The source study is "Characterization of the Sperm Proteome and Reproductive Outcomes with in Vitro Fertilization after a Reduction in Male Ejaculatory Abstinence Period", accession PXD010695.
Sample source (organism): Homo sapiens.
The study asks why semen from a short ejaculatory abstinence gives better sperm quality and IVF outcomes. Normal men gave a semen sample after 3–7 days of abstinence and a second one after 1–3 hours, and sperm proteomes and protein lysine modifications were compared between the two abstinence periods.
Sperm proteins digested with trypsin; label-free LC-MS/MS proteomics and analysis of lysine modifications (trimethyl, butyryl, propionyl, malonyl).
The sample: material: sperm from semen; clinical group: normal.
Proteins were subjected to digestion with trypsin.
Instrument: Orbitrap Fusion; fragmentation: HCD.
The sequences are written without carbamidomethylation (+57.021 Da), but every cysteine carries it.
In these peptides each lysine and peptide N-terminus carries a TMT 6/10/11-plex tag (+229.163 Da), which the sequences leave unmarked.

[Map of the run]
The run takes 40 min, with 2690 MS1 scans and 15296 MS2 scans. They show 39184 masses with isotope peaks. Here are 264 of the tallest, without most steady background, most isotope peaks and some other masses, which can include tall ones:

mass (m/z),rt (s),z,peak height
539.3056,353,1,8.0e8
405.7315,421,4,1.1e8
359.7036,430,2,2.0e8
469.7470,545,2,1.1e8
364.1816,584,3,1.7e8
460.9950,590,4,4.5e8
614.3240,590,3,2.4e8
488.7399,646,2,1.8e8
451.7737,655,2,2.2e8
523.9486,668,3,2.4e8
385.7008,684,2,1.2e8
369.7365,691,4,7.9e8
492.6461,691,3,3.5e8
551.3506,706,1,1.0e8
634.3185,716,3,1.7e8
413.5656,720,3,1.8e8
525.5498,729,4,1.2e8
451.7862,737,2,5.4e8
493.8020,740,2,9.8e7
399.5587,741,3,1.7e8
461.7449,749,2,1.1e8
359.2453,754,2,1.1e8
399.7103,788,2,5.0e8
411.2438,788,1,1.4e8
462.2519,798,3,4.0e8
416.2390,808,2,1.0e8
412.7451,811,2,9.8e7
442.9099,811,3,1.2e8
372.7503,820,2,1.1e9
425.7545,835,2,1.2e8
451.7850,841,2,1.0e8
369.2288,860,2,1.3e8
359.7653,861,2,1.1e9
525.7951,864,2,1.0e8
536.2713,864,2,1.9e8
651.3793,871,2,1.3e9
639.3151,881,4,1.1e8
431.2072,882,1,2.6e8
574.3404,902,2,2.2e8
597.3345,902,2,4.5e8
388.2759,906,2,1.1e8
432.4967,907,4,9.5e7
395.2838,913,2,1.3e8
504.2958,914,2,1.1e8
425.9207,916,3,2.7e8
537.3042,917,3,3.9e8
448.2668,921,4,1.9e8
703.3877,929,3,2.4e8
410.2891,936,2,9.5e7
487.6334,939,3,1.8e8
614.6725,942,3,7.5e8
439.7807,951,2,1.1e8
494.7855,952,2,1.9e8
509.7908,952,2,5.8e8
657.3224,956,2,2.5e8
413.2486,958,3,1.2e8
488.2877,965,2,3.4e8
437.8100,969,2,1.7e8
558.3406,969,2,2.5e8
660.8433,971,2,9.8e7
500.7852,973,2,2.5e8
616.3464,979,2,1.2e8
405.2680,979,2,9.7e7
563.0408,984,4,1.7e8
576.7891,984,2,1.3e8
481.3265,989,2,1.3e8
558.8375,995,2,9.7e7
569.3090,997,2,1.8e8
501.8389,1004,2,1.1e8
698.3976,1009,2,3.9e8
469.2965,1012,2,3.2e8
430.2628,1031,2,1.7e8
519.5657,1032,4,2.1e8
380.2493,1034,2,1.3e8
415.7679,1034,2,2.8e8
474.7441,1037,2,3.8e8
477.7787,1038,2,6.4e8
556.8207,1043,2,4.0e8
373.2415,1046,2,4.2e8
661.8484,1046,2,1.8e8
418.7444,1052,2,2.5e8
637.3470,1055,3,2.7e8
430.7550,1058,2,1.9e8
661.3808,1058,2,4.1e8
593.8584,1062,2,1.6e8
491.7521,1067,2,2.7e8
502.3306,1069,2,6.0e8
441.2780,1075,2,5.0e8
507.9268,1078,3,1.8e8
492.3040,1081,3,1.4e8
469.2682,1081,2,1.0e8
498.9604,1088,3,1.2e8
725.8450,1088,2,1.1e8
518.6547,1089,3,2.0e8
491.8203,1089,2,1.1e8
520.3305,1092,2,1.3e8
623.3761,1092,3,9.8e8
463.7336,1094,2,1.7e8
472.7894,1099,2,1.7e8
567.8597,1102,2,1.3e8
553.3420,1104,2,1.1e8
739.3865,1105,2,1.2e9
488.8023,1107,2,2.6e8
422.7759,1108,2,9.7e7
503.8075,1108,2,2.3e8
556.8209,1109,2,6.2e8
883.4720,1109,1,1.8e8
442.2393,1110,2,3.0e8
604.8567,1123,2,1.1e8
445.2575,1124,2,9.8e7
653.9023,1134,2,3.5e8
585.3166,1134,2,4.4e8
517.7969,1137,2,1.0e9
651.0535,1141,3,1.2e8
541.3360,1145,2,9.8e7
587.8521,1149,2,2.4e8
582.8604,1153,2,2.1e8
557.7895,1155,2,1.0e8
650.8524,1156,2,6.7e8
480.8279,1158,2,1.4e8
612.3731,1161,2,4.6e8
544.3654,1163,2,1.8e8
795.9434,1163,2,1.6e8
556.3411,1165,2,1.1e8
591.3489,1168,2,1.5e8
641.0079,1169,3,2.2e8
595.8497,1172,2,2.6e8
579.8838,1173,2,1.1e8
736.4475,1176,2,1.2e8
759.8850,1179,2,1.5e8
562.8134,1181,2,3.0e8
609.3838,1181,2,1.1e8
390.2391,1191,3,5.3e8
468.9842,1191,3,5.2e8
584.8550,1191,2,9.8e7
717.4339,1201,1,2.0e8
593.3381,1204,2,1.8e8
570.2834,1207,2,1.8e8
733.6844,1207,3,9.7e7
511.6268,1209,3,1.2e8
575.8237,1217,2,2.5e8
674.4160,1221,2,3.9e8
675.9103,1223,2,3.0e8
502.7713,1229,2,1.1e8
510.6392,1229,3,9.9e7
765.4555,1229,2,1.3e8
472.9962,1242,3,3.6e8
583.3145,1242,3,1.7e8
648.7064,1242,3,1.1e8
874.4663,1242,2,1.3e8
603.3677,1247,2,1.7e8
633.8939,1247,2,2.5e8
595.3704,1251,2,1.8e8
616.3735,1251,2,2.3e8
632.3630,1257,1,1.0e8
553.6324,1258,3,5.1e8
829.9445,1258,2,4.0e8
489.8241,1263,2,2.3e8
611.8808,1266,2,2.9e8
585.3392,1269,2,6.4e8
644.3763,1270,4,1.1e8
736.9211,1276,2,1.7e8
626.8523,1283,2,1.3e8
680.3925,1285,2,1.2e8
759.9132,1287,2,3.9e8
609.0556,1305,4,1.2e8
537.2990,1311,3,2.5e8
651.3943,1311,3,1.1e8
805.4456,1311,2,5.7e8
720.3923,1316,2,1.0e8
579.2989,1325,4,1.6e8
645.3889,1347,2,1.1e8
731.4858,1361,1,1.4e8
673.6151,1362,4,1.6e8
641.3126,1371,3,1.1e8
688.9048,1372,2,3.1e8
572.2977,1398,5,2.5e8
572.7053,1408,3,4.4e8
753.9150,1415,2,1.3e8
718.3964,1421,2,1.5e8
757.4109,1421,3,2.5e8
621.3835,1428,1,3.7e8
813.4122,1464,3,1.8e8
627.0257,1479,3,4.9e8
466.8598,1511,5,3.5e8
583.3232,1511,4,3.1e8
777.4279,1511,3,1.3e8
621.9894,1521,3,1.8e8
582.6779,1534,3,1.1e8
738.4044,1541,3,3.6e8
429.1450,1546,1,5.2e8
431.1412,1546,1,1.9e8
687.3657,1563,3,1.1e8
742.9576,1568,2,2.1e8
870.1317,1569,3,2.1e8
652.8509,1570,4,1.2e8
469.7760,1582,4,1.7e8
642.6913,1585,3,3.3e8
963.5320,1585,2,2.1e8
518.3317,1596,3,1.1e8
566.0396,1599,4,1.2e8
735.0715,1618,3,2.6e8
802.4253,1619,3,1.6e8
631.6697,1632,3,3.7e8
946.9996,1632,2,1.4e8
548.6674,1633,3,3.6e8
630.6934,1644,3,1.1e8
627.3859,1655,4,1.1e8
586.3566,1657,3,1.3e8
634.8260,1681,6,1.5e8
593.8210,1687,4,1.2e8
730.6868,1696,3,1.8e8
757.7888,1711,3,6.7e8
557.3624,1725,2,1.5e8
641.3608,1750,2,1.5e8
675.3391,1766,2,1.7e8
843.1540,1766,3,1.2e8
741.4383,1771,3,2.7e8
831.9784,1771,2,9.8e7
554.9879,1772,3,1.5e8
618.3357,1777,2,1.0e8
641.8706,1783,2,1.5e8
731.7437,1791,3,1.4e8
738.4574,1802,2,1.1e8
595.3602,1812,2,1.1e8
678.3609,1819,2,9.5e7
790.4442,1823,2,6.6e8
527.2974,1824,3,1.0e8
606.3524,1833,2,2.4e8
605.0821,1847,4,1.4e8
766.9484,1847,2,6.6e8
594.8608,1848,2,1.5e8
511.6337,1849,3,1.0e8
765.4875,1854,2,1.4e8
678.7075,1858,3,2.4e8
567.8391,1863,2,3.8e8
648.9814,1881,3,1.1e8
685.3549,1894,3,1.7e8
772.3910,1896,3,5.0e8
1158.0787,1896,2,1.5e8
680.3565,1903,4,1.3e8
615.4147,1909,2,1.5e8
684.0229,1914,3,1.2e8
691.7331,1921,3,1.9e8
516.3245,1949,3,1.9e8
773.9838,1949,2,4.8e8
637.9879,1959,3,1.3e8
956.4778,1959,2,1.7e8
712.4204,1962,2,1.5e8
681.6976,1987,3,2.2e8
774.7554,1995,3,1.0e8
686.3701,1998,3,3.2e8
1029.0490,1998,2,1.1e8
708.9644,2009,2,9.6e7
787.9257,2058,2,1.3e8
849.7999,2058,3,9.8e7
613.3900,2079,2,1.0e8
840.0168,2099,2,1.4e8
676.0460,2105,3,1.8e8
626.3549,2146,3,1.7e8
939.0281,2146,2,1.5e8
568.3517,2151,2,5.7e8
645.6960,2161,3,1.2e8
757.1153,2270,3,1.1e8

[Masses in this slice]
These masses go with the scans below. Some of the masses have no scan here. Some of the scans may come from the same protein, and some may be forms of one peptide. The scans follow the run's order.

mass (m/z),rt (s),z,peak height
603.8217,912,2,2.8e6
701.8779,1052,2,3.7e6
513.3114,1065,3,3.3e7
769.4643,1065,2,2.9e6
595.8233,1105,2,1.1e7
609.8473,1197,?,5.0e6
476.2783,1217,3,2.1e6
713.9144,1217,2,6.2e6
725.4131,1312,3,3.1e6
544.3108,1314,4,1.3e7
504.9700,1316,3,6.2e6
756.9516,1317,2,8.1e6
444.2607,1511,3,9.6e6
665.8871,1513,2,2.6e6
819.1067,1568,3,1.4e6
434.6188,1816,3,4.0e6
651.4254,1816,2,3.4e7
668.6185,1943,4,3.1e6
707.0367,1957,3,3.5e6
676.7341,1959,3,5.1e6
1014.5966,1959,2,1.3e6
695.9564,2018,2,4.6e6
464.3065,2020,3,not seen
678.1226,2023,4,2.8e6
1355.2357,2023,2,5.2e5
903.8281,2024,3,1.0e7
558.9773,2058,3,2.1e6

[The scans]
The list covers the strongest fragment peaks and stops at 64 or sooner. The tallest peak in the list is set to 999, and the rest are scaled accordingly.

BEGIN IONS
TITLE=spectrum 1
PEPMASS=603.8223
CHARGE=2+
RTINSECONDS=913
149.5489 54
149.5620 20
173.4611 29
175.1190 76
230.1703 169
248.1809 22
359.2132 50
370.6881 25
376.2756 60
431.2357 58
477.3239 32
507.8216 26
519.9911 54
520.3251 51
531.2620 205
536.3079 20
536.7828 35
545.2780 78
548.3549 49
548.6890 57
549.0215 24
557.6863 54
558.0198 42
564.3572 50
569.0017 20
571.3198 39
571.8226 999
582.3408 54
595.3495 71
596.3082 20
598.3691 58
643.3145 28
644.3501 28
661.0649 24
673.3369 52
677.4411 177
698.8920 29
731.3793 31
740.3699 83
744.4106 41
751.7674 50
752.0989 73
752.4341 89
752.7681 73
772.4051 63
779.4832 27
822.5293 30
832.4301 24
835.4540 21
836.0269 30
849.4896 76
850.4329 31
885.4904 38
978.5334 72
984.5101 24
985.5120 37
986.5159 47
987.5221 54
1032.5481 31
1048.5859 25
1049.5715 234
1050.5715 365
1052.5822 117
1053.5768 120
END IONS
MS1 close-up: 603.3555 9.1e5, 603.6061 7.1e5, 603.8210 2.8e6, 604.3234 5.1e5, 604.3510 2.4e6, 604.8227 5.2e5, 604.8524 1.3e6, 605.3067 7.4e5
Peak annotations: y_1+ (175.1190), b_3+ (545.2780), b_4+ (673.3369), b_5+ (772.4051), b_6+ (885.4904), y_5-CH4SO+ (598.3691), a_5+ (744.4106), prec-CH4SO++ (571.8226), intact tag (230.1703)
Candidates: {"AEDQVLM(ox)R": 0.90}
Another precursor seems to contribute: EGDLSTK (2+, m/z 604.35): y_1+ (376.2756), y_2+ (477.3239), b_3+ (531.2620), y_3+ (564.3572), b_4+ (644.3501), y_4+ (677.4411), b_5+ (731.3793), b_6+ (832.4301), y_6+ (849.4896)

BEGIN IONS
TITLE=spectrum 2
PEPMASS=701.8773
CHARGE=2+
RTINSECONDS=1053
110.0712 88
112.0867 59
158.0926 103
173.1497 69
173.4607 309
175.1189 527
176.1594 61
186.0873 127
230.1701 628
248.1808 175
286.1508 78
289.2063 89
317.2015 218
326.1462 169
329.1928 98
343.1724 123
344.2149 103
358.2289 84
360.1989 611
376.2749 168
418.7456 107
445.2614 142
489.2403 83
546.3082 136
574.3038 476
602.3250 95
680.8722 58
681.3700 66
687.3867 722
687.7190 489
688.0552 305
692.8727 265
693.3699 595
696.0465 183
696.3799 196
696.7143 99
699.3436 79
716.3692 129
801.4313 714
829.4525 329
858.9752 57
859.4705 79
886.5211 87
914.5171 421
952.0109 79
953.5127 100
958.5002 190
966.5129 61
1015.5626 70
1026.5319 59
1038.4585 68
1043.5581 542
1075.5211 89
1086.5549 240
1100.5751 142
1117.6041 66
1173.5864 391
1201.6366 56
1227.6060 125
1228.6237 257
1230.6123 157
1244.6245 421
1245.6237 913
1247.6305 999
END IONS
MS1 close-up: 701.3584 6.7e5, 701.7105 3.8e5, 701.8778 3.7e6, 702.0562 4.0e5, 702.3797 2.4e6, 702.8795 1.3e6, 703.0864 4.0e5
Peak annotations: y_1+ (175.1189), y_3+ (360.1989), y_4+ (489.2403), y_5+ (602.3250), y_6+ (716.3692), y_7+ (829.4525), y_8+ (958.5002), y_9+ (1086.5549), b_1+ (317.2015), b_2+ (445.2614), b_3+ (574.3038), b_4+ (687.3867), b_5+ (801.4313), b_6+ (914.5171), b_7+ (1043.5581), b_8+ (1100.5751), y_1-NH3+ (158.0926), y_2-NH3+ (286.1508), y_3-NH3+ (343.1724), y_6-NH3+ (699.3436), b_7-NH3+ (1026.5319), a_1+ (289.2063), a_3+ (546.3082), a_6+ (886.5211), a_7+ (1015.5626), prec-H2O++ (692.8727), prec-NH3++ (693.3699), internal-GQ (186.0873), imm R-NH3 (112.0867), intact tag (230.1701)
Candidates: {"SQELNLEGQR": 0.99}

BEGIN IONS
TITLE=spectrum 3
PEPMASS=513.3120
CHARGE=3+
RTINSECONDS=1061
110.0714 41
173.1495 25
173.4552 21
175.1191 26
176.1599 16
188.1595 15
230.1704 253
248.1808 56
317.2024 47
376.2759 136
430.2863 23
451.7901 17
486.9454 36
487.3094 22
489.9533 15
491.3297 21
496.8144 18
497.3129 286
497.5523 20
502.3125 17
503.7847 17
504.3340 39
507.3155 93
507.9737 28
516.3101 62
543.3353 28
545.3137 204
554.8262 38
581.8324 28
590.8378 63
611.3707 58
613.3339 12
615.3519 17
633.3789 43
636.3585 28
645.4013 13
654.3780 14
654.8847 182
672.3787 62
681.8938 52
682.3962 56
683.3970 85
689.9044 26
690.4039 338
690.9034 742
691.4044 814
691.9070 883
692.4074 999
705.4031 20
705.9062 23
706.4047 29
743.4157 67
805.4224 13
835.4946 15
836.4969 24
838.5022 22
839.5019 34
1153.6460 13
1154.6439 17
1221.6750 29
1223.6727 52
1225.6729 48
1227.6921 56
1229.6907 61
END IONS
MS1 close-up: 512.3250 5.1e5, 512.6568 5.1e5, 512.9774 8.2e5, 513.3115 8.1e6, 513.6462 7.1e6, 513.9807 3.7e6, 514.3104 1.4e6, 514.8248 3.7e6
Peak annotations: y_1+ (376.2759), y_2+ (507.3155), y_3+ (636.3585), y_4++ (497.3129), y_5++ (554.8262), y_6++ (611.3707), b_1+ (317.2024), b_2+ (430.2863), b_3+ (545.3137), b_4++ (451.7901), b_5++ (516.3101), b_6++ (581.8324), intact tag (230.1704)
Candidates: {"SLDKEMK": 0.99}

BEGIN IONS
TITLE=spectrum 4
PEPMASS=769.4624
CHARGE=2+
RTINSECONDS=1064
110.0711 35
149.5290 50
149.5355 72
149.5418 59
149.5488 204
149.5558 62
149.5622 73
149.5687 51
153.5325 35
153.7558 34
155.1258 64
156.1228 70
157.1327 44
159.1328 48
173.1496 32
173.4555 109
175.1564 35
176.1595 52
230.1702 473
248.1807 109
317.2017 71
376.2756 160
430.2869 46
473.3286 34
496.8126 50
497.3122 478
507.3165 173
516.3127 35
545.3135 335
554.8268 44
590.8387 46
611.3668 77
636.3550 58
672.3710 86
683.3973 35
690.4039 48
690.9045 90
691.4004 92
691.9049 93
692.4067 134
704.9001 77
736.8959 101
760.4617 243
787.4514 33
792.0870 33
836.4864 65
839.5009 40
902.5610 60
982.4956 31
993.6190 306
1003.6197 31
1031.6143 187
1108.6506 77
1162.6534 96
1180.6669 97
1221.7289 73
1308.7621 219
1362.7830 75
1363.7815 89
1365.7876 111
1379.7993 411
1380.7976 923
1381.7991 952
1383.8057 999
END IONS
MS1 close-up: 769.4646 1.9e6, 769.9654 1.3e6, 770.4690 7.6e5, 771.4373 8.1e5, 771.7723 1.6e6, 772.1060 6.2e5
The same neutral mass as scan 3, at another charge and at about the same time. The peaks in common include that scan's b_3+, b_5++, y_1+, y_2+, y_3+, y_4++, y_5++ and y_6++.
Peak annotations: y_1+ (376.2756), y_2+ (507.3165), y_3+ (636.3550), y_4+ (993.6190), y_4++ (497.3122), y_5+ (1108.6506), y_5++ (554.8268), y_6+ (1221.7289), y_6++ (611.3668), b_1+ (317.2017), b_2+ (430.2869), b_3+ (545.3135), b_5+ (1031.6143), b_5++ (516.3127), b_6+ (1162.6534), a_5+ (1003.6197), prec-H2O++ (760.4617), intact tag (230.1702)
Candidates: {"SLDKEMK": 0.99}

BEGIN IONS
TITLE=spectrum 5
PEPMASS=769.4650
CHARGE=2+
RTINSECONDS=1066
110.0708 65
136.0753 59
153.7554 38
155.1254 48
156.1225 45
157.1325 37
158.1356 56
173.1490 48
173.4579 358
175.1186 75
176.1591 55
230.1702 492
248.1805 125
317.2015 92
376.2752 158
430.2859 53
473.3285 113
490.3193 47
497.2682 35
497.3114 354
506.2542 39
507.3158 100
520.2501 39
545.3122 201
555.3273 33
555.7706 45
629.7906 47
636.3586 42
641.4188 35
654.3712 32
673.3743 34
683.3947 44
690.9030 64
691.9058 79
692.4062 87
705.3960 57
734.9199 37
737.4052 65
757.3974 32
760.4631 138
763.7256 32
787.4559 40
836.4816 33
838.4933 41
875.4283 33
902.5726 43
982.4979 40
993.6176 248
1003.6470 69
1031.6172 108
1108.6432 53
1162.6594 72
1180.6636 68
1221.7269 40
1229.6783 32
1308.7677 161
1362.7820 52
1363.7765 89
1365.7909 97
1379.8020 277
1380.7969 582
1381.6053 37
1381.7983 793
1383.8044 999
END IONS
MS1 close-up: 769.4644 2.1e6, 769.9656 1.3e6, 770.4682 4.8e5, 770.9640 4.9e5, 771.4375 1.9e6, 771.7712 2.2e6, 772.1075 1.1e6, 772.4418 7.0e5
Same neutral mass as scan 3, in a different charge state and at about the same time. The peaks in common include scan 3's b_1+, b_2+, b_3+, y_1+, y_2+, y_3+ and y_4++.
Peak annotations: y_1+ (376.2752), y_2+ (507.3158), y_3+ (636.3586), y_4+ (993.6176), y_4++ (497.3114), y_5+ (1108.6432), y_6+ (1221.7269), b_1+ (317.2015), b_2+ (430.2859), b_3+ (545.3122), b_4+ (902.5726), b_5+ (1031.6172), b_6+ (1162.6594), prec-H2O++ (760.4631), intact tag (230.1702)
Candidates: {"SLDKEMK": 0.99}

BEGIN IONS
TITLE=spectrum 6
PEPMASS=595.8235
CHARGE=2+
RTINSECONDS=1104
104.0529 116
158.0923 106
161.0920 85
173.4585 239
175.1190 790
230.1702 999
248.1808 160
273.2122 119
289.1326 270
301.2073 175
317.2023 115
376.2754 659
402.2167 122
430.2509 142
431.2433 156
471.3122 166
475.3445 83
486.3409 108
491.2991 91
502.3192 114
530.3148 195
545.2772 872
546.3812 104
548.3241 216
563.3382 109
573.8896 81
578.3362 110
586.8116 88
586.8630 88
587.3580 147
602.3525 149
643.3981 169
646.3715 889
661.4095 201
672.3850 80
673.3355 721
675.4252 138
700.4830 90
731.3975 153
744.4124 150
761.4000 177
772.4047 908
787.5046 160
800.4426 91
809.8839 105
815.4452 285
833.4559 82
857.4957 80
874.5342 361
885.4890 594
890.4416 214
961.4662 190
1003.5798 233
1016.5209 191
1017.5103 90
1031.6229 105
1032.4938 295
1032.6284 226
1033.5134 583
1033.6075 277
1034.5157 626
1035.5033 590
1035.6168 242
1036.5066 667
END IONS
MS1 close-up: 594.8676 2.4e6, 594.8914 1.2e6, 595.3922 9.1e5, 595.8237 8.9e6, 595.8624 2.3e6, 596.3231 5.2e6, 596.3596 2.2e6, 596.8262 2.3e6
Against scan 1, this peptide measures about 16.00 Da lighter. Shared peaks include that scan's b_3+, b_4+, b_5+, b_6+ and y_1+.
Peak annotations: y_1+ (175.1190), y_5+ (646.3715), y_6+ (761.4000), y_7+ (890.4416), b_1+ (301.2073), b_2+ (430.2509), b_3+ (545.2772), b_4+ (673.3355), b_5+ (772.4047), b_6+ (885.4890), b_7+ (1016.5209), y_1-NH3+ (158.0923), y_2-NH3+ (289.1326), y_3-NH3+ (402.2167), a_1+ (273.2122), a_5+ (744.4124), a_6+ (857.4957), imm M (104.0529), intact tag (230.1702)
Candidates: {"AEDQVLMR": 0.99}
Another precursor seems to contribute: SNVLGDK (2+, m/z 595.86): y_1+ (376.2754), b_2+ (431.2433), b_3+ (530.3148), y_3+ (548.3241), b_4+ (643.3981), y_4+ (661.4095), b_6+ (815.4452)

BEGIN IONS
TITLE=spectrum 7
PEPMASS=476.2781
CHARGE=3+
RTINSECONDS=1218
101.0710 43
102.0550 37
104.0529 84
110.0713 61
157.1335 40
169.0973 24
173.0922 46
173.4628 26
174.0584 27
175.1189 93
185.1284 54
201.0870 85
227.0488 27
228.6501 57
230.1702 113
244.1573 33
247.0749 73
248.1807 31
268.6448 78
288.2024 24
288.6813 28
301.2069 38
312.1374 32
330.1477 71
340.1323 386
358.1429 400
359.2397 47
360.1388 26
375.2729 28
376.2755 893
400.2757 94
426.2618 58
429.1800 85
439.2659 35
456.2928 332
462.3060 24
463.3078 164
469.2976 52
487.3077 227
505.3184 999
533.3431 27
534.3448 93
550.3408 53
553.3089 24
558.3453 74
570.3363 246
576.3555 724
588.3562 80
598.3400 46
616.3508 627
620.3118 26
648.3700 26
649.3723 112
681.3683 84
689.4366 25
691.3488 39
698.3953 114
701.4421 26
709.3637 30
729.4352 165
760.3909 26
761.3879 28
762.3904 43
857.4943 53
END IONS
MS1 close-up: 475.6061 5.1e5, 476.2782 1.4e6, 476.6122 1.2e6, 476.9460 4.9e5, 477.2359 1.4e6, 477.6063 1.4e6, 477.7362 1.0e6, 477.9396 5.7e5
Peak annotations: y_1+ (175.1189), y_2+ (288.2024), y_3+ (359.2397), y_4+ (456.2928), y_4++ (228.6501), y_5+ (570.3363), y_6+ (698.3953), b_1+ (301.2069), b_2+ (400.2757), b_3+ (487.3077), b_4+ (616.3508), b_5+ (729.4352), b_6+ (857.4943), y_4-NH3+ (439.2659), y_5-NH3+ (553.3089), y_6-NH3+ (681.3683), b_3-H2O+ (469.2976), b_4-H2O+ (598.3400), a_4+ (588.3562), a_5+ (701.4421), imm Q (101.0710), imm E (102.0550), intact tag (230.1702)
Candidates: {"AVSELQNPAIR": 0.99}

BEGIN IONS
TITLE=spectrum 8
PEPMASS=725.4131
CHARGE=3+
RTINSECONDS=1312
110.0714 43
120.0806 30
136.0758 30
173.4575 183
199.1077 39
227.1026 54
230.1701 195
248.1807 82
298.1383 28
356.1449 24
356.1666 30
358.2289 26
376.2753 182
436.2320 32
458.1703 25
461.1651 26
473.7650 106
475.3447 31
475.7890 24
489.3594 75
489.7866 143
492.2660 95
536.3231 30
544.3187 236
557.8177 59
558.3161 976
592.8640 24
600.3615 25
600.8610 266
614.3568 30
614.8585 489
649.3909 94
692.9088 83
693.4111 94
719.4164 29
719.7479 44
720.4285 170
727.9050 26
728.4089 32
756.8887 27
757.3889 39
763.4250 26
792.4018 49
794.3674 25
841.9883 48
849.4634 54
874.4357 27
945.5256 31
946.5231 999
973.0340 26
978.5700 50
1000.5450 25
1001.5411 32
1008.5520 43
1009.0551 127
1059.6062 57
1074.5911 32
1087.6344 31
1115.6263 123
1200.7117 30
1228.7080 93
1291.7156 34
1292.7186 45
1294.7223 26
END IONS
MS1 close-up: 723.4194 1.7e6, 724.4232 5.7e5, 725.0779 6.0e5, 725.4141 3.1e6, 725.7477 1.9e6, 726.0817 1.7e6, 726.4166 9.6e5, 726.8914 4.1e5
Peak annotations: y_1+ (376.2753), y_2+ (489.3594), y_3+ (649.3909), y_4+ (720.4285), y_5+ (849.4634), y_6+ (946.5231), y_6++ (473.7650), y_7+ (1059.6062), y_10++ (841.9883), b_2+ (492.2660), b_4+ (978.5700), b_4++ (489.7866), b_5+ (1115.6263), b_5++ (558.3161), b_6+ (1228.7080), b_6++ (614.8585), b_8++ (727.9050), b_9++ (763.4250), a_5+ (1087.6344), a_6+ (1200.7117), prec-H2O+++ (719.4164), internal-PE-CO (199.1077), internal-PE (227.1026), internal-PEA (298.1383), internal-PEAC (458.1703), imm H (110.0714), imm F (120.0806), intact tag (230.1701), prec-H2O+++ isotope (719.7479), b_8++ isotope (728.4089)
Candidates: {"FDKEHIPEACLK": 0.99}

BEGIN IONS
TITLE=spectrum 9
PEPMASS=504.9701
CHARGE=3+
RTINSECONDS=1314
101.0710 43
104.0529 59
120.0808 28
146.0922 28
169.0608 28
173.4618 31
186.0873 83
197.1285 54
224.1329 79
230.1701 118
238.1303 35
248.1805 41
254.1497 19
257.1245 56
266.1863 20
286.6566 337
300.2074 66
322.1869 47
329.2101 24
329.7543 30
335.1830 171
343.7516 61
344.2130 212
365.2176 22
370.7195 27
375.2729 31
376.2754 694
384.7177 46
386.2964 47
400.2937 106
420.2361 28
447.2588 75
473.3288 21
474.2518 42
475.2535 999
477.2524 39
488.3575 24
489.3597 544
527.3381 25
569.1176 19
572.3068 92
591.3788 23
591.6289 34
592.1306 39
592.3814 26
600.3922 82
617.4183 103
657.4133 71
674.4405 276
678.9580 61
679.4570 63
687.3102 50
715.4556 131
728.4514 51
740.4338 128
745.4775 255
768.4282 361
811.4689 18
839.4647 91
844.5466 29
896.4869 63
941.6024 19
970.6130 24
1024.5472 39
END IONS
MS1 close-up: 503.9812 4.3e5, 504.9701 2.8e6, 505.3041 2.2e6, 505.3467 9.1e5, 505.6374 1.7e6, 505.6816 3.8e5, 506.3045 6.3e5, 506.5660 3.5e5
Peak annotations: y_1+ (376.2754), y_2+ (489.3597), y_3+ (617.4183), y_4+ (674.4405), y_5+ (745.4775), y_6+ (844.5466), y_7+ (941.6024), b_1+ (344.2130), b_2+ (475.2535), b_3+ (572.3068), b_5+ (768.4282), b_6+ (839.4647), b_7+ (896.4869), b_8+ (1024.5472), y_3-NH3+ (600.3922), y_4-NH3+ (657.4133), y_4-NH3++ (329.2101), y_5-NH3+ (728.4514), a_2+ (447.2588), a_5+ (740.4338), a_6+ (811.4689), internal-GQ (186.0873), internal-PV (197.1285), internal-AGQ (257.1245), internal-PPVA (365.2176), imm Q (101.0710), imm M (104.0529), intact tag (230.1701)
Candidates: {"NMPPVAGQLK": 0.99}

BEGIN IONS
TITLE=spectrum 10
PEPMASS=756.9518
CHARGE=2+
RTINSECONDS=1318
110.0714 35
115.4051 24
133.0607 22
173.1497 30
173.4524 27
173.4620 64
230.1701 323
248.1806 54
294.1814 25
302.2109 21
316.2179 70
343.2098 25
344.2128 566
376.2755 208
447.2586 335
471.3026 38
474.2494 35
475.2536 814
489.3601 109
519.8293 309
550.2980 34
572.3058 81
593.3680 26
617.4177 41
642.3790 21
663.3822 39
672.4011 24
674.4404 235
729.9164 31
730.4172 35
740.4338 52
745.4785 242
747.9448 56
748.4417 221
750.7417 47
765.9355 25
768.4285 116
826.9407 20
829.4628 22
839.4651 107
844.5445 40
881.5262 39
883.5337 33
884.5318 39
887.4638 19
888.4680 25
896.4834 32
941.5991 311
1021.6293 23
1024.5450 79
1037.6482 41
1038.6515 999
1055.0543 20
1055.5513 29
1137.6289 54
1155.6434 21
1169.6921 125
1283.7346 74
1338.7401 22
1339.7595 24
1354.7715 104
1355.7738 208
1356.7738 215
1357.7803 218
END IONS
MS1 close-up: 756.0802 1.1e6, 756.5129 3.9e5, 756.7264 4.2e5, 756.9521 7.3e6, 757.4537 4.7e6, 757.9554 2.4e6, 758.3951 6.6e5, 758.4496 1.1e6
The same neutral mass as scan 9, at another charge and at about the same time. Recurring here: that scan's b_8+, y_1+, y_2+, y_3+, y_4+, y_5+, y_6+ and y_7+.
Peak annotations: y_1+ (376.2755), y_2+ (489.3601), y_3+ (617.4177), y_4+ (674.4404), y_5+ (745.4785), y_6+ (844.5445), y_7+ (941.5991), y_7++ (471.3026), y_8+ (1038.6515), y_8++ (519.8293), y_9+ (1169.6921), b_1+ (344.2128), b_2+ (475.2536), b_3+ (572.3058), b_5+ (768.4285), b_6+ (839.4651), b_7+ (896.4834), b_8+ (1024.5450), b_9+ (1137.6289), y_8-NH3+ (1021.6293), a_1+ (316.2179), a_2+ (447.2586), a_5+ (740.4338), prec-H2O++ (747.9448), prec-NH3++ (748.4417), internal-PPV (294.1814), internal-PPVAGQ (550.2980), intact tag (230.1701)
Candidates: {"NMPPVAGQLK": 0.99}

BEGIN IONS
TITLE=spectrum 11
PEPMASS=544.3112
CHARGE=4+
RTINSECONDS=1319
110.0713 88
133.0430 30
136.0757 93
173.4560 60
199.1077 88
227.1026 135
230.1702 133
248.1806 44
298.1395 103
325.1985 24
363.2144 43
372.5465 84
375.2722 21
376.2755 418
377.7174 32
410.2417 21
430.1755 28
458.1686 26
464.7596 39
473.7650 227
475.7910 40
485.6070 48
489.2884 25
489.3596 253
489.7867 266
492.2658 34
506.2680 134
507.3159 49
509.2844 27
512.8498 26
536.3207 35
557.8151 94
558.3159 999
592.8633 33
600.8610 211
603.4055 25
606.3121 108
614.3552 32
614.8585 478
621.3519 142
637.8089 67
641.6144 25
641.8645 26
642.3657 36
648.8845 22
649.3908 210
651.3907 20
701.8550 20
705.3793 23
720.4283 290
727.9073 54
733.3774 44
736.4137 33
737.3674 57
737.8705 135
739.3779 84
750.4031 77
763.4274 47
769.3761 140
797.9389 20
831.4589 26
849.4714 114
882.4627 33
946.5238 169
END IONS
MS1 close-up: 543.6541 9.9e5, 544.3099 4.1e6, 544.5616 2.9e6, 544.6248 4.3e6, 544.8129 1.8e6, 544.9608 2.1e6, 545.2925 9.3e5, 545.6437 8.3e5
Same neutral mass as scan 8, in a different charge state and at about the same time. Recurring here: that scan's b_9++, y_1+, y_2+, y_3+, y_4+, y_5+, y_6+ and y_6++.
Peak annotations: y_1+ (376.2755), y_2+ (489.3596), y_3+ (649.3908), y_3++ (325.1985), y_4+ (720.4283), y_5+ (849.4714), y_6+ (946.5238), y_6++ (473.7650), b_2+ (492.2658), b_4++ (489.7867), b_5++ (558.3159), b_5+++ (372.5465), b_6++ (614.8585), b_6+++ (410.2417), b_8++ (727.9073), b_8+++ (485.6070), b_9++ (763.4274), b_9+++ (509.2844), y_5-H2O+ (831.4589), y_6-H2O++ (464.7596), internal-PE-CO (199.1077), internal-PE (227.1026), internal-PEA (298.1395), internal-PEAC (458.1686), imm H (110.0713), imm C(cam) (133.0430), intact tag (230.1702)
Candidates: {"FDKEHIPEACLK": 0.99}

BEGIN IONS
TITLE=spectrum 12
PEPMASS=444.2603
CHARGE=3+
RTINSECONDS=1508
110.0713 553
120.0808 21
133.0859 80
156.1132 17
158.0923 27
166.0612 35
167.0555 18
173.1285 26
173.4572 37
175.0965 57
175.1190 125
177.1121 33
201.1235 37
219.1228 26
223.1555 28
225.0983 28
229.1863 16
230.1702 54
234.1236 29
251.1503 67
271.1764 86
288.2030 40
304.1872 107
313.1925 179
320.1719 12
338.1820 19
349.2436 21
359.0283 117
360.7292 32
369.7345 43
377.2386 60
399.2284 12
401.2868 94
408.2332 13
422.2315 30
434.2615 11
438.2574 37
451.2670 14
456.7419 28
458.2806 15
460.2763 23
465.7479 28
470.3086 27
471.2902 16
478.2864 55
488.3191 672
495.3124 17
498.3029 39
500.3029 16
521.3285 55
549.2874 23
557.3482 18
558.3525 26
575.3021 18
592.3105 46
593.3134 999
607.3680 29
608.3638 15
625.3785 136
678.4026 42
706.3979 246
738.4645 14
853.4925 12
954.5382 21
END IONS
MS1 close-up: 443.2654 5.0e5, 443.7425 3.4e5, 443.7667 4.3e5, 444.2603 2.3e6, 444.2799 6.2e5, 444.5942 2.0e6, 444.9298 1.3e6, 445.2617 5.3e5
Peak annotations: y_1+ (175.1190), y_2+ (288.2030), y_3+ (401.2868), y_4+ (488.3191), y_5+ (625.3785), y_5++ (313.1925), y_6+ (738.4645), y_6++ (369.7345), y_7+ (853.4925), y_8+ (954.5382), b_1+ (377.2386), b_2+ (478.2864), b_3+ (593.3134), b_4+ (706.3979), b_5++ (422.2315), b_6++ (465.7479), y_1-NH3+ (158.0923), y_2-NH3+ (271.1764), y_4-H2O+ (470.3086), y_4-NH3+ (471.2902), y_5-H2O+ (607.3680), y_5-H2O++ (304.1872), y_6-H2O++ (360.7292), b_2-H2O+ (460.2763), b_3-H2O+ (575.3021), b_6-H2O++ (456.7419), a_1+ (349.2436), a_4+ (678.4026), prec-H2O+++ (438.2574), internal-SI-CO (173.1285), internal-SI (201.1235), internal-LH-CO (223.1555), internal-HS (225.0983), internal-LH (251.1503), internal-LHS-H2O (320.1719), internal-LHS (338.1820), internal-LHSI (451.2670), imm H (110.0713), imm F (120.0808), intact tag (230.1702)
Candidates: {"FTDLHSIIR": 0.99}

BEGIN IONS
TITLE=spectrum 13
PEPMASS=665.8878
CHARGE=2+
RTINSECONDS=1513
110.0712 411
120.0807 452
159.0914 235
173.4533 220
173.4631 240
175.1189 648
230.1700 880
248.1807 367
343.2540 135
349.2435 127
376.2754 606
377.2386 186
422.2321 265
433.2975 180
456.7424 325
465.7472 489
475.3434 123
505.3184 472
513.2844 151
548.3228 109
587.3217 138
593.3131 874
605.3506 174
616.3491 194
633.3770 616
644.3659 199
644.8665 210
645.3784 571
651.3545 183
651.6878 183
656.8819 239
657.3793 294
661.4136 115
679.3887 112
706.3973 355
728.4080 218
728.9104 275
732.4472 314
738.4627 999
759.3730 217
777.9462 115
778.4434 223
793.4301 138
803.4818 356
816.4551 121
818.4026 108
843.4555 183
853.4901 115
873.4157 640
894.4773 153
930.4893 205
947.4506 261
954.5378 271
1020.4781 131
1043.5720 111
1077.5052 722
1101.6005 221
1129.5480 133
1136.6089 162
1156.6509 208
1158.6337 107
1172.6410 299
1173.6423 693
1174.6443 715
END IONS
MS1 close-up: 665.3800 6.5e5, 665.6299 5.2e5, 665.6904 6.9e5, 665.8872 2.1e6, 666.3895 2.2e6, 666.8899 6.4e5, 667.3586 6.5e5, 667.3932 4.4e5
Same neutral mass as scan 12, at another charge and at about the same time. Recurring here: scan 12's b_3+, b_4+, b_5++, b_6++, y_1+, y_6+, y_7+ and y_8+.
Peak annotations: y_1+ (175.1189), y_6+ (738.4627), y_7+ (853.4901), y_8+ (954.5378), b_1+ (377.2386), b_3+ (593.3131), b_4+ (706.3973), b_5+ (843.4555), b_5++ (422.2321), b_6+ (930.4893), b_6++ (465.7472), b_7+ (1043.5720), b_8+ (1156.6509), b_6-H2O++ (456.7424), b_7-H2O++ (513.2844), a_1+ (349.2435), prec-H2O++ (656.8819), prec-NH3++ (657.3793), imm H (110.0712), imm F (120.0807), intact tag (230.1700)
Candidates: {"FTDLHSIIR": 0.99}

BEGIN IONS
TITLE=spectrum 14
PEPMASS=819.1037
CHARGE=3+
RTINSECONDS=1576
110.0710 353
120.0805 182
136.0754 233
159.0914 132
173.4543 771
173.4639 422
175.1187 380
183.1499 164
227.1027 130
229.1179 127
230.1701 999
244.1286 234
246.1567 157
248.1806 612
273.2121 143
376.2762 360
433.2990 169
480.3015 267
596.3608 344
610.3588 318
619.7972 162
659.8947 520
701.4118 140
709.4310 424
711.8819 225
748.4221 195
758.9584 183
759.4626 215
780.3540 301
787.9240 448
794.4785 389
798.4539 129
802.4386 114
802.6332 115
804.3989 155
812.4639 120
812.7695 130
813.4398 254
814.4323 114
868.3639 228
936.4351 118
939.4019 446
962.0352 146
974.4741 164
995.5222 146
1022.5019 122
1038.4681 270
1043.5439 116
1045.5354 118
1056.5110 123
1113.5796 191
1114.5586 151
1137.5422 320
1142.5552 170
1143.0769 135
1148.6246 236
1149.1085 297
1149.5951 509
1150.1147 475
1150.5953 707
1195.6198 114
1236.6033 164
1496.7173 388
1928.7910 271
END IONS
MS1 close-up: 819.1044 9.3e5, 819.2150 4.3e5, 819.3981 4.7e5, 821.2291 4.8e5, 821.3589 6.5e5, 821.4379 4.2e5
Peak annotations: y_1+ (175.1187), y_6+ (868.3639), y_7+ (939.4019), y_8+ (1038.4681), y_9+ (1137.5422), y_10+ (1236.6033), y_12+ (1496.7173), b_5++ (480.3015), b_7++ (610.3588), b_8++ (659.8947), b_9++ (709.4310), b_10++ (758.9584), b_11++ (794.4785), a_1+ (273.2121), prec-NH3+++ (813.4398), imm F (120.0805), imm Y (136.0754), intact tag (230.1701), b_10++ isotope (759.4626)
Candidates: {"AAEKTPYVVVAFQECER": 0.90}

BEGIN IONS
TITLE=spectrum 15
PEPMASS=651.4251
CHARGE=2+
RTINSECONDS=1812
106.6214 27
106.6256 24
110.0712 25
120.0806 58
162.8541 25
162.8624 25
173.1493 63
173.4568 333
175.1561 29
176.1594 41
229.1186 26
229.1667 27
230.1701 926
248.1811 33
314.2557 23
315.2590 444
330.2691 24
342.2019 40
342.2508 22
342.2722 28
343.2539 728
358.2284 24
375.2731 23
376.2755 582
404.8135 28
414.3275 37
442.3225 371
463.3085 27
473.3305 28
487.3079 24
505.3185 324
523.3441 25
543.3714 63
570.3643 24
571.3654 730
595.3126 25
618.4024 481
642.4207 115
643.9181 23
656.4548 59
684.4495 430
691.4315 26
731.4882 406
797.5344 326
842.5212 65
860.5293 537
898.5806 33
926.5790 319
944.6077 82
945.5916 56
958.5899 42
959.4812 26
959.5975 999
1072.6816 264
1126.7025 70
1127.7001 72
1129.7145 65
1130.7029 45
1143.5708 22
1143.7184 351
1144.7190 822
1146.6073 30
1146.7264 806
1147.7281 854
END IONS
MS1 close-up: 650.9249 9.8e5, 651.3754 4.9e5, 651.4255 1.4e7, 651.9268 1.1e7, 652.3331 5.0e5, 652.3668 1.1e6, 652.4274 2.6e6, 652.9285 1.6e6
Peak annotations: y_1+ (376.2755), y_2+ (505.3185), y_3+ (618.4024), y_4+ (731.4882), y_5+ (860.5293), y_6+ (959.5975), b_1+ (343.2539), b_2+ (442.3225), b_3+ (571.3654), b_4+ (684.4495), b_5+ (797.5344), b_6+ (926.5790), y_2-H2O+ (487.3079), y_5-H2O+ (842.5212), a_1+ (315.2590), a_2+ (414.3275), a_3+ (543.3714), a_4+ (656.4548), a_6+ (898.5806), prec-H2O++ (642.4207), internal-VE (229.1186), internal-VEI (342.2019), intact tag (230.1701)
Candidates: {"IVEILEK": 0.90}

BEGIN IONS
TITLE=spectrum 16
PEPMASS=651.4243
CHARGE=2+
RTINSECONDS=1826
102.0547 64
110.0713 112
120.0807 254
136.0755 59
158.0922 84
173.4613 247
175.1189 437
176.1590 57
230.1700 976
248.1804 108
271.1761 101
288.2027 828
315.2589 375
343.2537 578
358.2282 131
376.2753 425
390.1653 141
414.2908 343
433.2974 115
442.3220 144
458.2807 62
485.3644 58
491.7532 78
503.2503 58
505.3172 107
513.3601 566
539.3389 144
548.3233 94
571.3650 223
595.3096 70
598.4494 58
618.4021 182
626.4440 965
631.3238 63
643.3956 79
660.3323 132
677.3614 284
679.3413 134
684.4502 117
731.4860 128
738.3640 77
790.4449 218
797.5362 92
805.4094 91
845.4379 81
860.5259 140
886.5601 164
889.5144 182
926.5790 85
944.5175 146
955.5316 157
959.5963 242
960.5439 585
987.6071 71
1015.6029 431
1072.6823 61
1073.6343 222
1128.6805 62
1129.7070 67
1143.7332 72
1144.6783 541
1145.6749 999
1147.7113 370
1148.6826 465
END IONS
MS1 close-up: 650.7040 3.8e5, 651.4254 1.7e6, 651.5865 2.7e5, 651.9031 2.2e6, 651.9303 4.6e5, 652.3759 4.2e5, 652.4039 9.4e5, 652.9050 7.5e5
Same precursor as scan 15 and at about the same time. Shared peaks include that scan's b_5+, b_6+, y_1+, y_2+, y_3+, y_4+, y_5+ and y_6+.
Peak annotations: y_1+ (376.2753), y_2+ (505.3172), y_3+ (618.4021), y_4+ (731.4860), y_5+ (860.5259), y_6+ (959.5963), b_1+ (343.2537), b_2+ (442.3220), b_3+ (571.3650), b_4+ (684.4502), b_5+ (797.5362), b_6+ (926.5790), a_1+ (315.2589), imm E (102.0547), intact tag (230.1700)
Candidates: {"IVEILEK": 0.90}

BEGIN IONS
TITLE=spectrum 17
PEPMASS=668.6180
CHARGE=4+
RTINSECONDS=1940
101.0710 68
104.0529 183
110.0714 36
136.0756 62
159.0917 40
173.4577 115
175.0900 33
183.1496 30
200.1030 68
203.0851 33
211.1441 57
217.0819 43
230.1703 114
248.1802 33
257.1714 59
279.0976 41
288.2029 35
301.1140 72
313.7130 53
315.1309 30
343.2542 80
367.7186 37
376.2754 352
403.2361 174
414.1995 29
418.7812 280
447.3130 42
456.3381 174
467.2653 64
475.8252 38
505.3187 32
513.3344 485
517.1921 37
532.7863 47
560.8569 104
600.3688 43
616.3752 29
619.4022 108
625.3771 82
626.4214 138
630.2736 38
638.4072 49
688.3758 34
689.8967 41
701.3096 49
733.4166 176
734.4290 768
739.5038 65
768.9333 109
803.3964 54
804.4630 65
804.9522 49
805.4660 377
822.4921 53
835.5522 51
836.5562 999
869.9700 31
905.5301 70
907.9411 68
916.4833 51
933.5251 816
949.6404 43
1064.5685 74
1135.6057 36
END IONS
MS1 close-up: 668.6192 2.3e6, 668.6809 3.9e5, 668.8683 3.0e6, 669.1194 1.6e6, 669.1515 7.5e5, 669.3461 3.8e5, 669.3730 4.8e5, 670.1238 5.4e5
Peak annotations: y_1+ (376.2754), y_2+ (513.3344), y_2++ (257.1714), y_3+ (626.4214), y_3++ (313.7130), y_4+ (739.5038), y_5+ (836.5562), y_5++ (418.7812), y_6+ (949.6404), y_8++ (560.8569), y_9++ (625.3771), y_10++ (689.8967), y_11++ (733.4166), y_12++ (768.9333), y_14++ (869.9700), b_1+ (343.2542), b_2+ (456.3381), b_3+ (619.4022), b_4+ (734.4290), b_5+ (805.4660), b_6+ (933.5251), b_7+ (1064.5685), b_8+ (1135.6057), y_9-H2O++ (616.3752), a_6+ (905.5301), internal-MA-CO (175.0900), internal-IP-CO (183.1496), internal-AQ (200.1030), internal-MA (203.0851), internal-IP (211.1441), internal-SE (217.0819), internal-YD (279.0976), internal-EGN (301.1140), internal-DAQ (315.1309), internal-EGNI (414.1995), imm Q (101.0710), imm M (104.0529), imm H (110.0714), imm Y (136.0756), intact tag (230.1703)
Candidates: {"ILYDAQMAASEEGNIPLIHK": 0.99}

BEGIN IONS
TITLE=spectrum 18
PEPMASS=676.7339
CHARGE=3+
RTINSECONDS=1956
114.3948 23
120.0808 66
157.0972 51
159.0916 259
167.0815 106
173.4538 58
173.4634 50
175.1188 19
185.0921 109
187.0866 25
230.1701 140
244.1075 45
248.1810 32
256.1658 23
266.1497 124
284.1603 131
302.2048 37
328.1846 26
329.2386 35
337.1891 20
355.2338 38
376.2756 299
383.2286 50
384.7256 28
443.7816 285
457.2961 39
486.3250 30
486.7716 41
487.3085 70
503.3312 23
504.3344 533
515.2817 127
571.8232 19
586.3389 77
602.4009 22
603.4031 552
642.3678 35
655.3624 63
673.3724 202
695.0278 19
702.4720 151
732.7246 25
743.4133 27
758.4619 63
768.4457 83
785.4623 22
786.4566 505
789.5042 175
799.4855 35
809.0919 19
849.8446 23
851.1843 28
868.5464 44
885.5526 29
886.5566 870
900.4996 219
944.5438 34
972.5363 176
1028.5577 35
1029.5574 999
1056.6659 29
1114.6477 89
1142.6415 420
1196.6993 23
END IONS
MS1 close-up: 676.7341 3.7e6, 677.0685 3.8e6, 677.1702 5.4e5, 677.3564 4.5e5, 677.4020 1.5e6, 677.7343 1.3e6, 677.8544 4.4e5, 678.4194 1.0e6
Peak annotations: y_1+ (376.2756), y_2+ (504.3344), y_3+ (603.4031), y_3++ (302.2048), y_4+ (702.4720), y_5+ (789.5042), y_6+ (886.5566), y_6++ (443.7816), y_8+ (1056.6659), b_1+ (329.2386), b_2+ (457.2961), b_3+ (586.3389), b_4+ (673.3724), b_5+ (786.4566), b_6+ (972.5363), b_7+ (1029.5574), b_8+ (1142.6415), y_2-H2O+ (486.3250), y_2-NH3+ (487.3085), y_6-H2O+ (868.5464), b_4-H2O+ (655.3624), b_5-H2O+ (768.4457), a_5+ (758.4619), a_6+ (944.5438), a_8+ (1114.6477), internal-PS-CO (157.0972), internal-PS-H2O (167.0815), internal-PS (185.0921), internal-WG (244.1075), internal-PSV-H2O (266.1497), internal-PSV (284.1603), internal-PSVV (383.2286), imm W (159.0916), intact tag (230.1701)
Candidates: {"VQESLWGLPSVVQK": 0.99}

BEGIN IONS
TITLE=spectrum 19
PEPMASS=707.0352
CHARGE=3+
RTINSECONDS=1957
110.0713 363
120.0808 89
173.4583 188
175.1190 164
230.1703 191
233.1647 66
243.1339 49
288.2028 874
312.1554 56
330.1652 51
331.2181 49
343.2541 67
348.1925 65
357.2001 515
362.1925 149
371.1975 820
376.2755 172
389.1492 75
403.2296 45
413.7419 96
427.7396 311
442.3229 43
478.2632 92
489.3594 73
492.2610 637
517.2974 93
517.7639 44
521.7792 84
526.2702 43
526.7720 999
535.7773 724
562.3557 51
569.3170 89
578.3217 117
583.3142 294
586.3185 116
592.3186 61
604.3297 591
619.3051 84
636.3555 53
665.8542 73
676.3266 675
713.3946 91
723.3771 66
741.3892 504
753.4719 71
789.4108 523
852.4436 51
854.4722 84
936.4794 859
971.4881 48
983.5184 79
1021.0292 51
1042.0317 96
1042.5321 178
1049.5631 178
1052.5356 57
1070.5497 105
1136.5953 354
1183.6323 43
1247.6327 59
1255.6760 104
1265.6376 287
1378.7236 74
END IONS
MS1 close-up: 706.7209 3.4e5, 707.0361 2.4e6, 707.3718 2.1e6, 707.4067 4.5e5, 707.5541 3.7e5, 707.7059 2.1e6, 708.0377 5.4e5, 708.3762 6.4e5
Peak annotations: y_1+ (175.1190), y_2+ (288.2028), y_3+ (403.2296), y_5+ (619.3051), y_6+ (676.3266), y_7+ (789.4108), y_8+ (936.4794), y_9+ (1049.5631), y_10+ (1136.5953), y_11+ (1265.6376), y_12+ (1378.7236), b_1+ (331.2181), b_2+ (517.2974), b_3+ (604.3297), b_4+ (741.3892), b_4++ (371.1975), b_5+ (854.4722), b_5++ (427.7396), b_6+ (983.5184), b_6++ (492.2610), b_7+ (1070.5497), b_7++ (535.7773), b_8+ (1183.6323), b_8++ (592.3186), b_9++ (665.8542), y_11-H2O+ (1247.6327), b_3-H2O+ (586.3185), b_4-H2O+ (723.3771), b_4-H2O++ (362.1925), b_7-H2O+ (1052.5356), b_7-H2O++ (526.7720), b_8-H2O++ (583.3142), b_10-H2O++ (713.3946), internal-LE (243.1339), internal-LES-H2O (312.1554), internal-LES (330.1652), internal-SIF (348.1925), imm H (110.0713), imm F (120.0808), intact tag (230.1703)
Candidates: {"TWSHLESIFIGSEDIR": 0.99}

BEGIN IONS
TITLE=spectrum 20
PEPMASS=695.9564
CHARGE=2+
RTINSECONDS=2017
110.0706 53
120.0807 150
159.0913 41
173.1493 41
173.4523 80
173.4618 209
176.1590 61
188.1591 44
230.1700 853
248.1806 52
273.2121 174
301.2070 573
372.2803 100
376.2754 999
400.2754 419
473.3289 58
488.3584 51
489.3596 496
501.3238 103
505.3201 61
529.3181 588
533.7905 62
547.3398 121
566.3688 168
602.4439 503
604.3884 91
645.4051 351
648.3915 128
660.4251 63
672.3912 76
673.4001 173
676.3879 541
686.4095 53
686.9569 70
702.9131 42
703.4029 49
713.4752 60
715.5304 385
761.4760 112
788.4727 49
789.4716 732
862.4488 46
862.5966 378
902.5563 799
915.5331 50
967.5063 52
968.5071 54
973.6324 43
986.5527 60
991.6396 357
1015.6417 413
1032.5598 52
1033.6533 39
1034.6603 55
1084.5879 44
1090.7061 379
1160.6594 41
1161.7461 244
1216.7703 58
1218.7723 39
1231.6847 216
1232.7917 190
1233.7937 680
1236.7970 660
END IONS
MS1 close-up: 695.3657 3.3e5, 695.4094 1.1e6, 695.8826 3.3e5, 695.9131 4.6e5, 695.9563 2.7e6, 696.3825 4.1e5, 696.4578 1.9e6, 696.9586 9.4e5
Peak annotations: y_1+ (376.2754), y_2+ (489.3596), y_3+ (602.4439), y_4+ (715.5304), y_5+ (862.5966), y_6+ (991.6396), y_7+ (1090.7061), b_1+ (301.2070), b_2+ (400.2754), b_3+ (529.3181), b_4+ (676.3879), b_5+ (789.4716), b_6+ (902.5563), b_7+ (1015.6417), y_6-H2O+ (973.6324), a_1+ (273.2121), a_2+ (372.2803), a_3+ (501.3238), a_4+ (648.3915), a_5+ (761.4760), prec-H2O++ (686.9569), imm F (120.0807), intact tag (230.1700)
Candidates: {"AVEFLLIK": 0.99}

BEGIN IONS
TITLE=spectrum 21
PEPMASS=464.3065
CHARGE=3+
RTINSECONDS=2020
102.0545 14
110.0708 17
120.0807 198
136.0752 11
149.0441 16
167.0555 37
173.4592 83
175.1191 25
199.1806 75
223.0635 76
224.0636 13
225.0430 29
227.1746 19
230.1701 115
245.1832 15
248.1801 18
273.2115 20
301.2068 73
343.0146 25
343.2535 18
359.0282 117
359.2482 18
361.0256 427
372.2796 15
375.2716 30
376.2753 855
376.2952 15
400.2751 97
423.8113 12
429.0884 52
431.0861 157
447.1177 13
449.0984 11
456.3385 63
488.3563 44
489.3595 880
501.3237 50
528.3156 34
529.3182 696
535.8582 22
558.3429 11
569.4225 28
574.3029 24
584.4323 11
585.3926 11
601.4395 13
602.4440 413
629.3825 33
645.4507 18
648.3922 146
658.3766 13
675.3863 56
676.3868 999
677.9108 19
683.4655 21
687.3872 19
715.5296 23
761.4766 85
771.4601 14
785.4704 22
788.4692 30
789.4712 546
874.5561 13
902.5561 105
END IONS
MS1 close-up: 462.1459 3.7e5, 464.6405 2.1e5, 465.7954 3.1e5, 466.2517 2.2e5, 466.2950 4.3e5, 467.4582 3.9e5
Same neutral mass as scan 20, in a different charge state and at about the same time. Recurring here: scan 20's b_3+, b_4+, b_5+, b_6+, y_1+, y_2+, y_3+ and y_4+.
Peak annotations: y_1+ (376.2753), y_2+ (489.3595), y_2++ (245.1832), y_3+ (602.4440), y_4+ (715.5296), b_1+ (301.2068), b_2+ (400.2751), b_3+ (529.3182), b_4+ (676.3868), b_5+ (789.4712), b_6+ (902.5561), y_1-NH3+ (359.2482), y_3-H2O+ (584.4323), b_4-H2O+ (658.3766), b_5-H2O+ (771.4601), a_1+ (273.2115), a_2+ (372.2796), a_3+ (501.3237), a_4+ (648.3922), a_5+ (761.4766), a_6+ (874.5561), internal-LL-CO (199.1806), internal-LL (227.1746), imm E (102.0545), imm F (120.0807), intact tag (230.1701)
Candidates: {"AVEFLLIK": 0.99}

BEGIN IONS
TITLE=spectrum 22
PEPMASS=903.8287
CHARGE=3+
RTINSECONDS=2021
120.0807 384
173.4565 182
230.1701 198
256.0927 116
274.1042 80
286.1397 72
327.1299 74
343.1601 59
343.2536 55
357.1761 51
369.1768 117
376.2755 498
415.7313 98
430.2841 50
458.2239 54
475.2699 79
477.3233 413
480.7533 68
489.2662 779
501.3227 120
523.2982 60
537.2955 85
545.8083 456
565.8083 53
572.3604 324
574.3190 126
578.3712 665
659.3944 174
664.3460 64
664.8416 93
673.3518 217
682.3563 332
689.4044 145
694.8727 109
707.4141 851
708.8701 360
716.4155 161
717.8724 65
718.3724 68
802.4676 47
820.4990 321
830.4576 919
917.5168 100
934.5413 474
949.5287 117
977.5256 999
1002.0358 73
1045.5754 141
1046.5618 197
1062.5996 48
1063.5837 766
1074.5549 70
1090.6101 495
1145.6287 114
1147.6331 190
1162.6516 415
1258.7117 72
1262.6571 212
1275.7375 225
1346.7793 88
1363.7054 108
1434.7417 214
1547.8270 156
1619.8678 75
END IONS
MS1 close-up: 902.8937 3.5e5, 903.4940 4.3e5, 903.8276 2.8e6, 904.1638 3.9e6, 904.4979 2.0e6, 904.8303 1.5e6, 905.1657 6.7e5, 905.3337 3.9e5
Peak annotations: y_1+ (376.2755), y_2+ (477.3233), y_3+ (578.3712), y_4+ (707.4141), y_5+ (820.4990), y_6+ (934.5413), y_7+ (1063.5837), y_8+ (1162.6516), y_9+ (1275.7375), y_10+ (1346.7793), y_13+ (1619.8678), b_1+ (343.2536), b_2+ (430.2841), b_3+ (501.3227), b_4+ (572.3604), b_5+ (659.3944), b_6+ (716.4155), b_7+ (830.4576), b_8+ (977.5256), b_9+ (1090.6101), b_10+ (1147.6331), b_11+ (1262.6571), b_12+ (1363.7054), b_13+ (1434.7417), b_14+ (1547.8270), y_4-H2O+ (689.4044), y_6-NH3+ (917.5168), y_7-H2O+ (1045.5754), y_7-NH3+ (1046.5618), y_8-NH3+ (1145.6287), y_9-NH3+ (1258.7117), a_7+ (802.4676), a_8+ (949.5287), internal-GDT-H2O (256.0927), internal-GDT (274.1042), internal-LGD (286.1397), internal-VEN (343.1601), internal-ENL (357.1761), internal-NLET (458.2239), imm F (120.0807), intact tag (230.1701)
Candidates: {"LSAASGNFLGDTALVENLETTK": 0.99}

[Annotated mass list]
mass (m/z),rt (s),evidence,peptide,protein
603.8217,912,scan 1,AEDQVLM(ox)R,DNAH17
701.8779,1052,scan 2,SQELNLEGQR,EFCAB5
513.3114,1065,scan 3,SLDKEMK,DNAH17
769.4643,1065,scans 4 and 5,SLDKEMK,DNAH17
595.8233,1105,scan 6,AEDQVLMR,DNAH17
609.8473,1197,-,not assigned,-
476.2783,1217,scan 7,AVSELQNPAIR,DNAH17
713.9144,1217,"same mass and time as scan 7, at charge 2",AVSELQNPAIR,DNAH17
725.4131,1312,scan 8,FDKEHIPEACLK,DNAH17
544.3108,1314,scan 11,FDKEHIPEACLK,DNAH17
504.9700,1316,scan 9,NMPPVAGQLK,DNAH17
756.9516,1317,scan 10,NMPPVAGQLK,DNAH17
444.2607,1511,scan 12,FTDLHSIIR,EFCAB5
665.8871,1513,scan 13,FTDLHSIIR,EFCAB5
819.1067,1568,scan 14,AAEKTPYVVVAFQECER,DNAH17
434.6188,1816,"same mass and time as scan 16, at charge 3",IVEILEK,DNAH17 (or a close relative)
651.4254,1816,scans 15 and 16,IVEILEK,DNAH17 (or a close relative)
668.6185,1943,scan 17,ILYDAQMAASEEGNIPLIHK,DNAH17
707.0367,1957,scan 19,TWSHLESIFIGSEDIR,DNAH17
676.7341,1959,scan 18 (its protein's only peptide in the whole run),VQESLWGLPSVVQK,SPATA31D1 (rests on one peptide)
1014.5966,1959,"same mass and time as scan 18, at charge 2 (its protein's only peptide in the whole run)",VQESLWGLPSVVQK,SPATA31D1 (rests on one peptide)
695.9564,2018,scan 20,AVEFLLIK,DNAH17
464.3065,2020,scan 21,AVEFLLIK,DNAH17
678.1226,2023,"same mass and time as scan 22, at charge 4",LSAASGNFLGDTALVENLETTK,DNAH17
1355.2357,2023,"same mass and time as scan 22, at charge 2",LSAASGNFLGDTALVENLETTK,DNAH17
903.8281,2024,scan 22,LSAASGNFLGDTALVENLETTK,DNAH17
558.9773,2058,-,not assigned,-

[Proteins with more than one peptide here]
- Scans 1, 3, 4, 5, 6, 7, 8, 9, 10, 11, 14, 15, 16, 17, 19, 20, 21 and 22: 11 peptides of Dynein axonemal heavy chain 17 (DNAH17, Q9UFH2). These scans cover residues 253-259, 561-590, 733-740, 1322-1328, 1349-1359, 1495-1510, 2042-2049, 3204-3215, 3603-3624 and 4221-4237 of its 4462 residues. 1 of the peptides could also come from a close relative.
- Scans 2, 12 and 13: 2 peptides of EF-hand calcium-binding domain-containing protein 5 (EFCAB5, A4FU69). These scans cover residues 62-71 and 787-795 of its 1503 residues.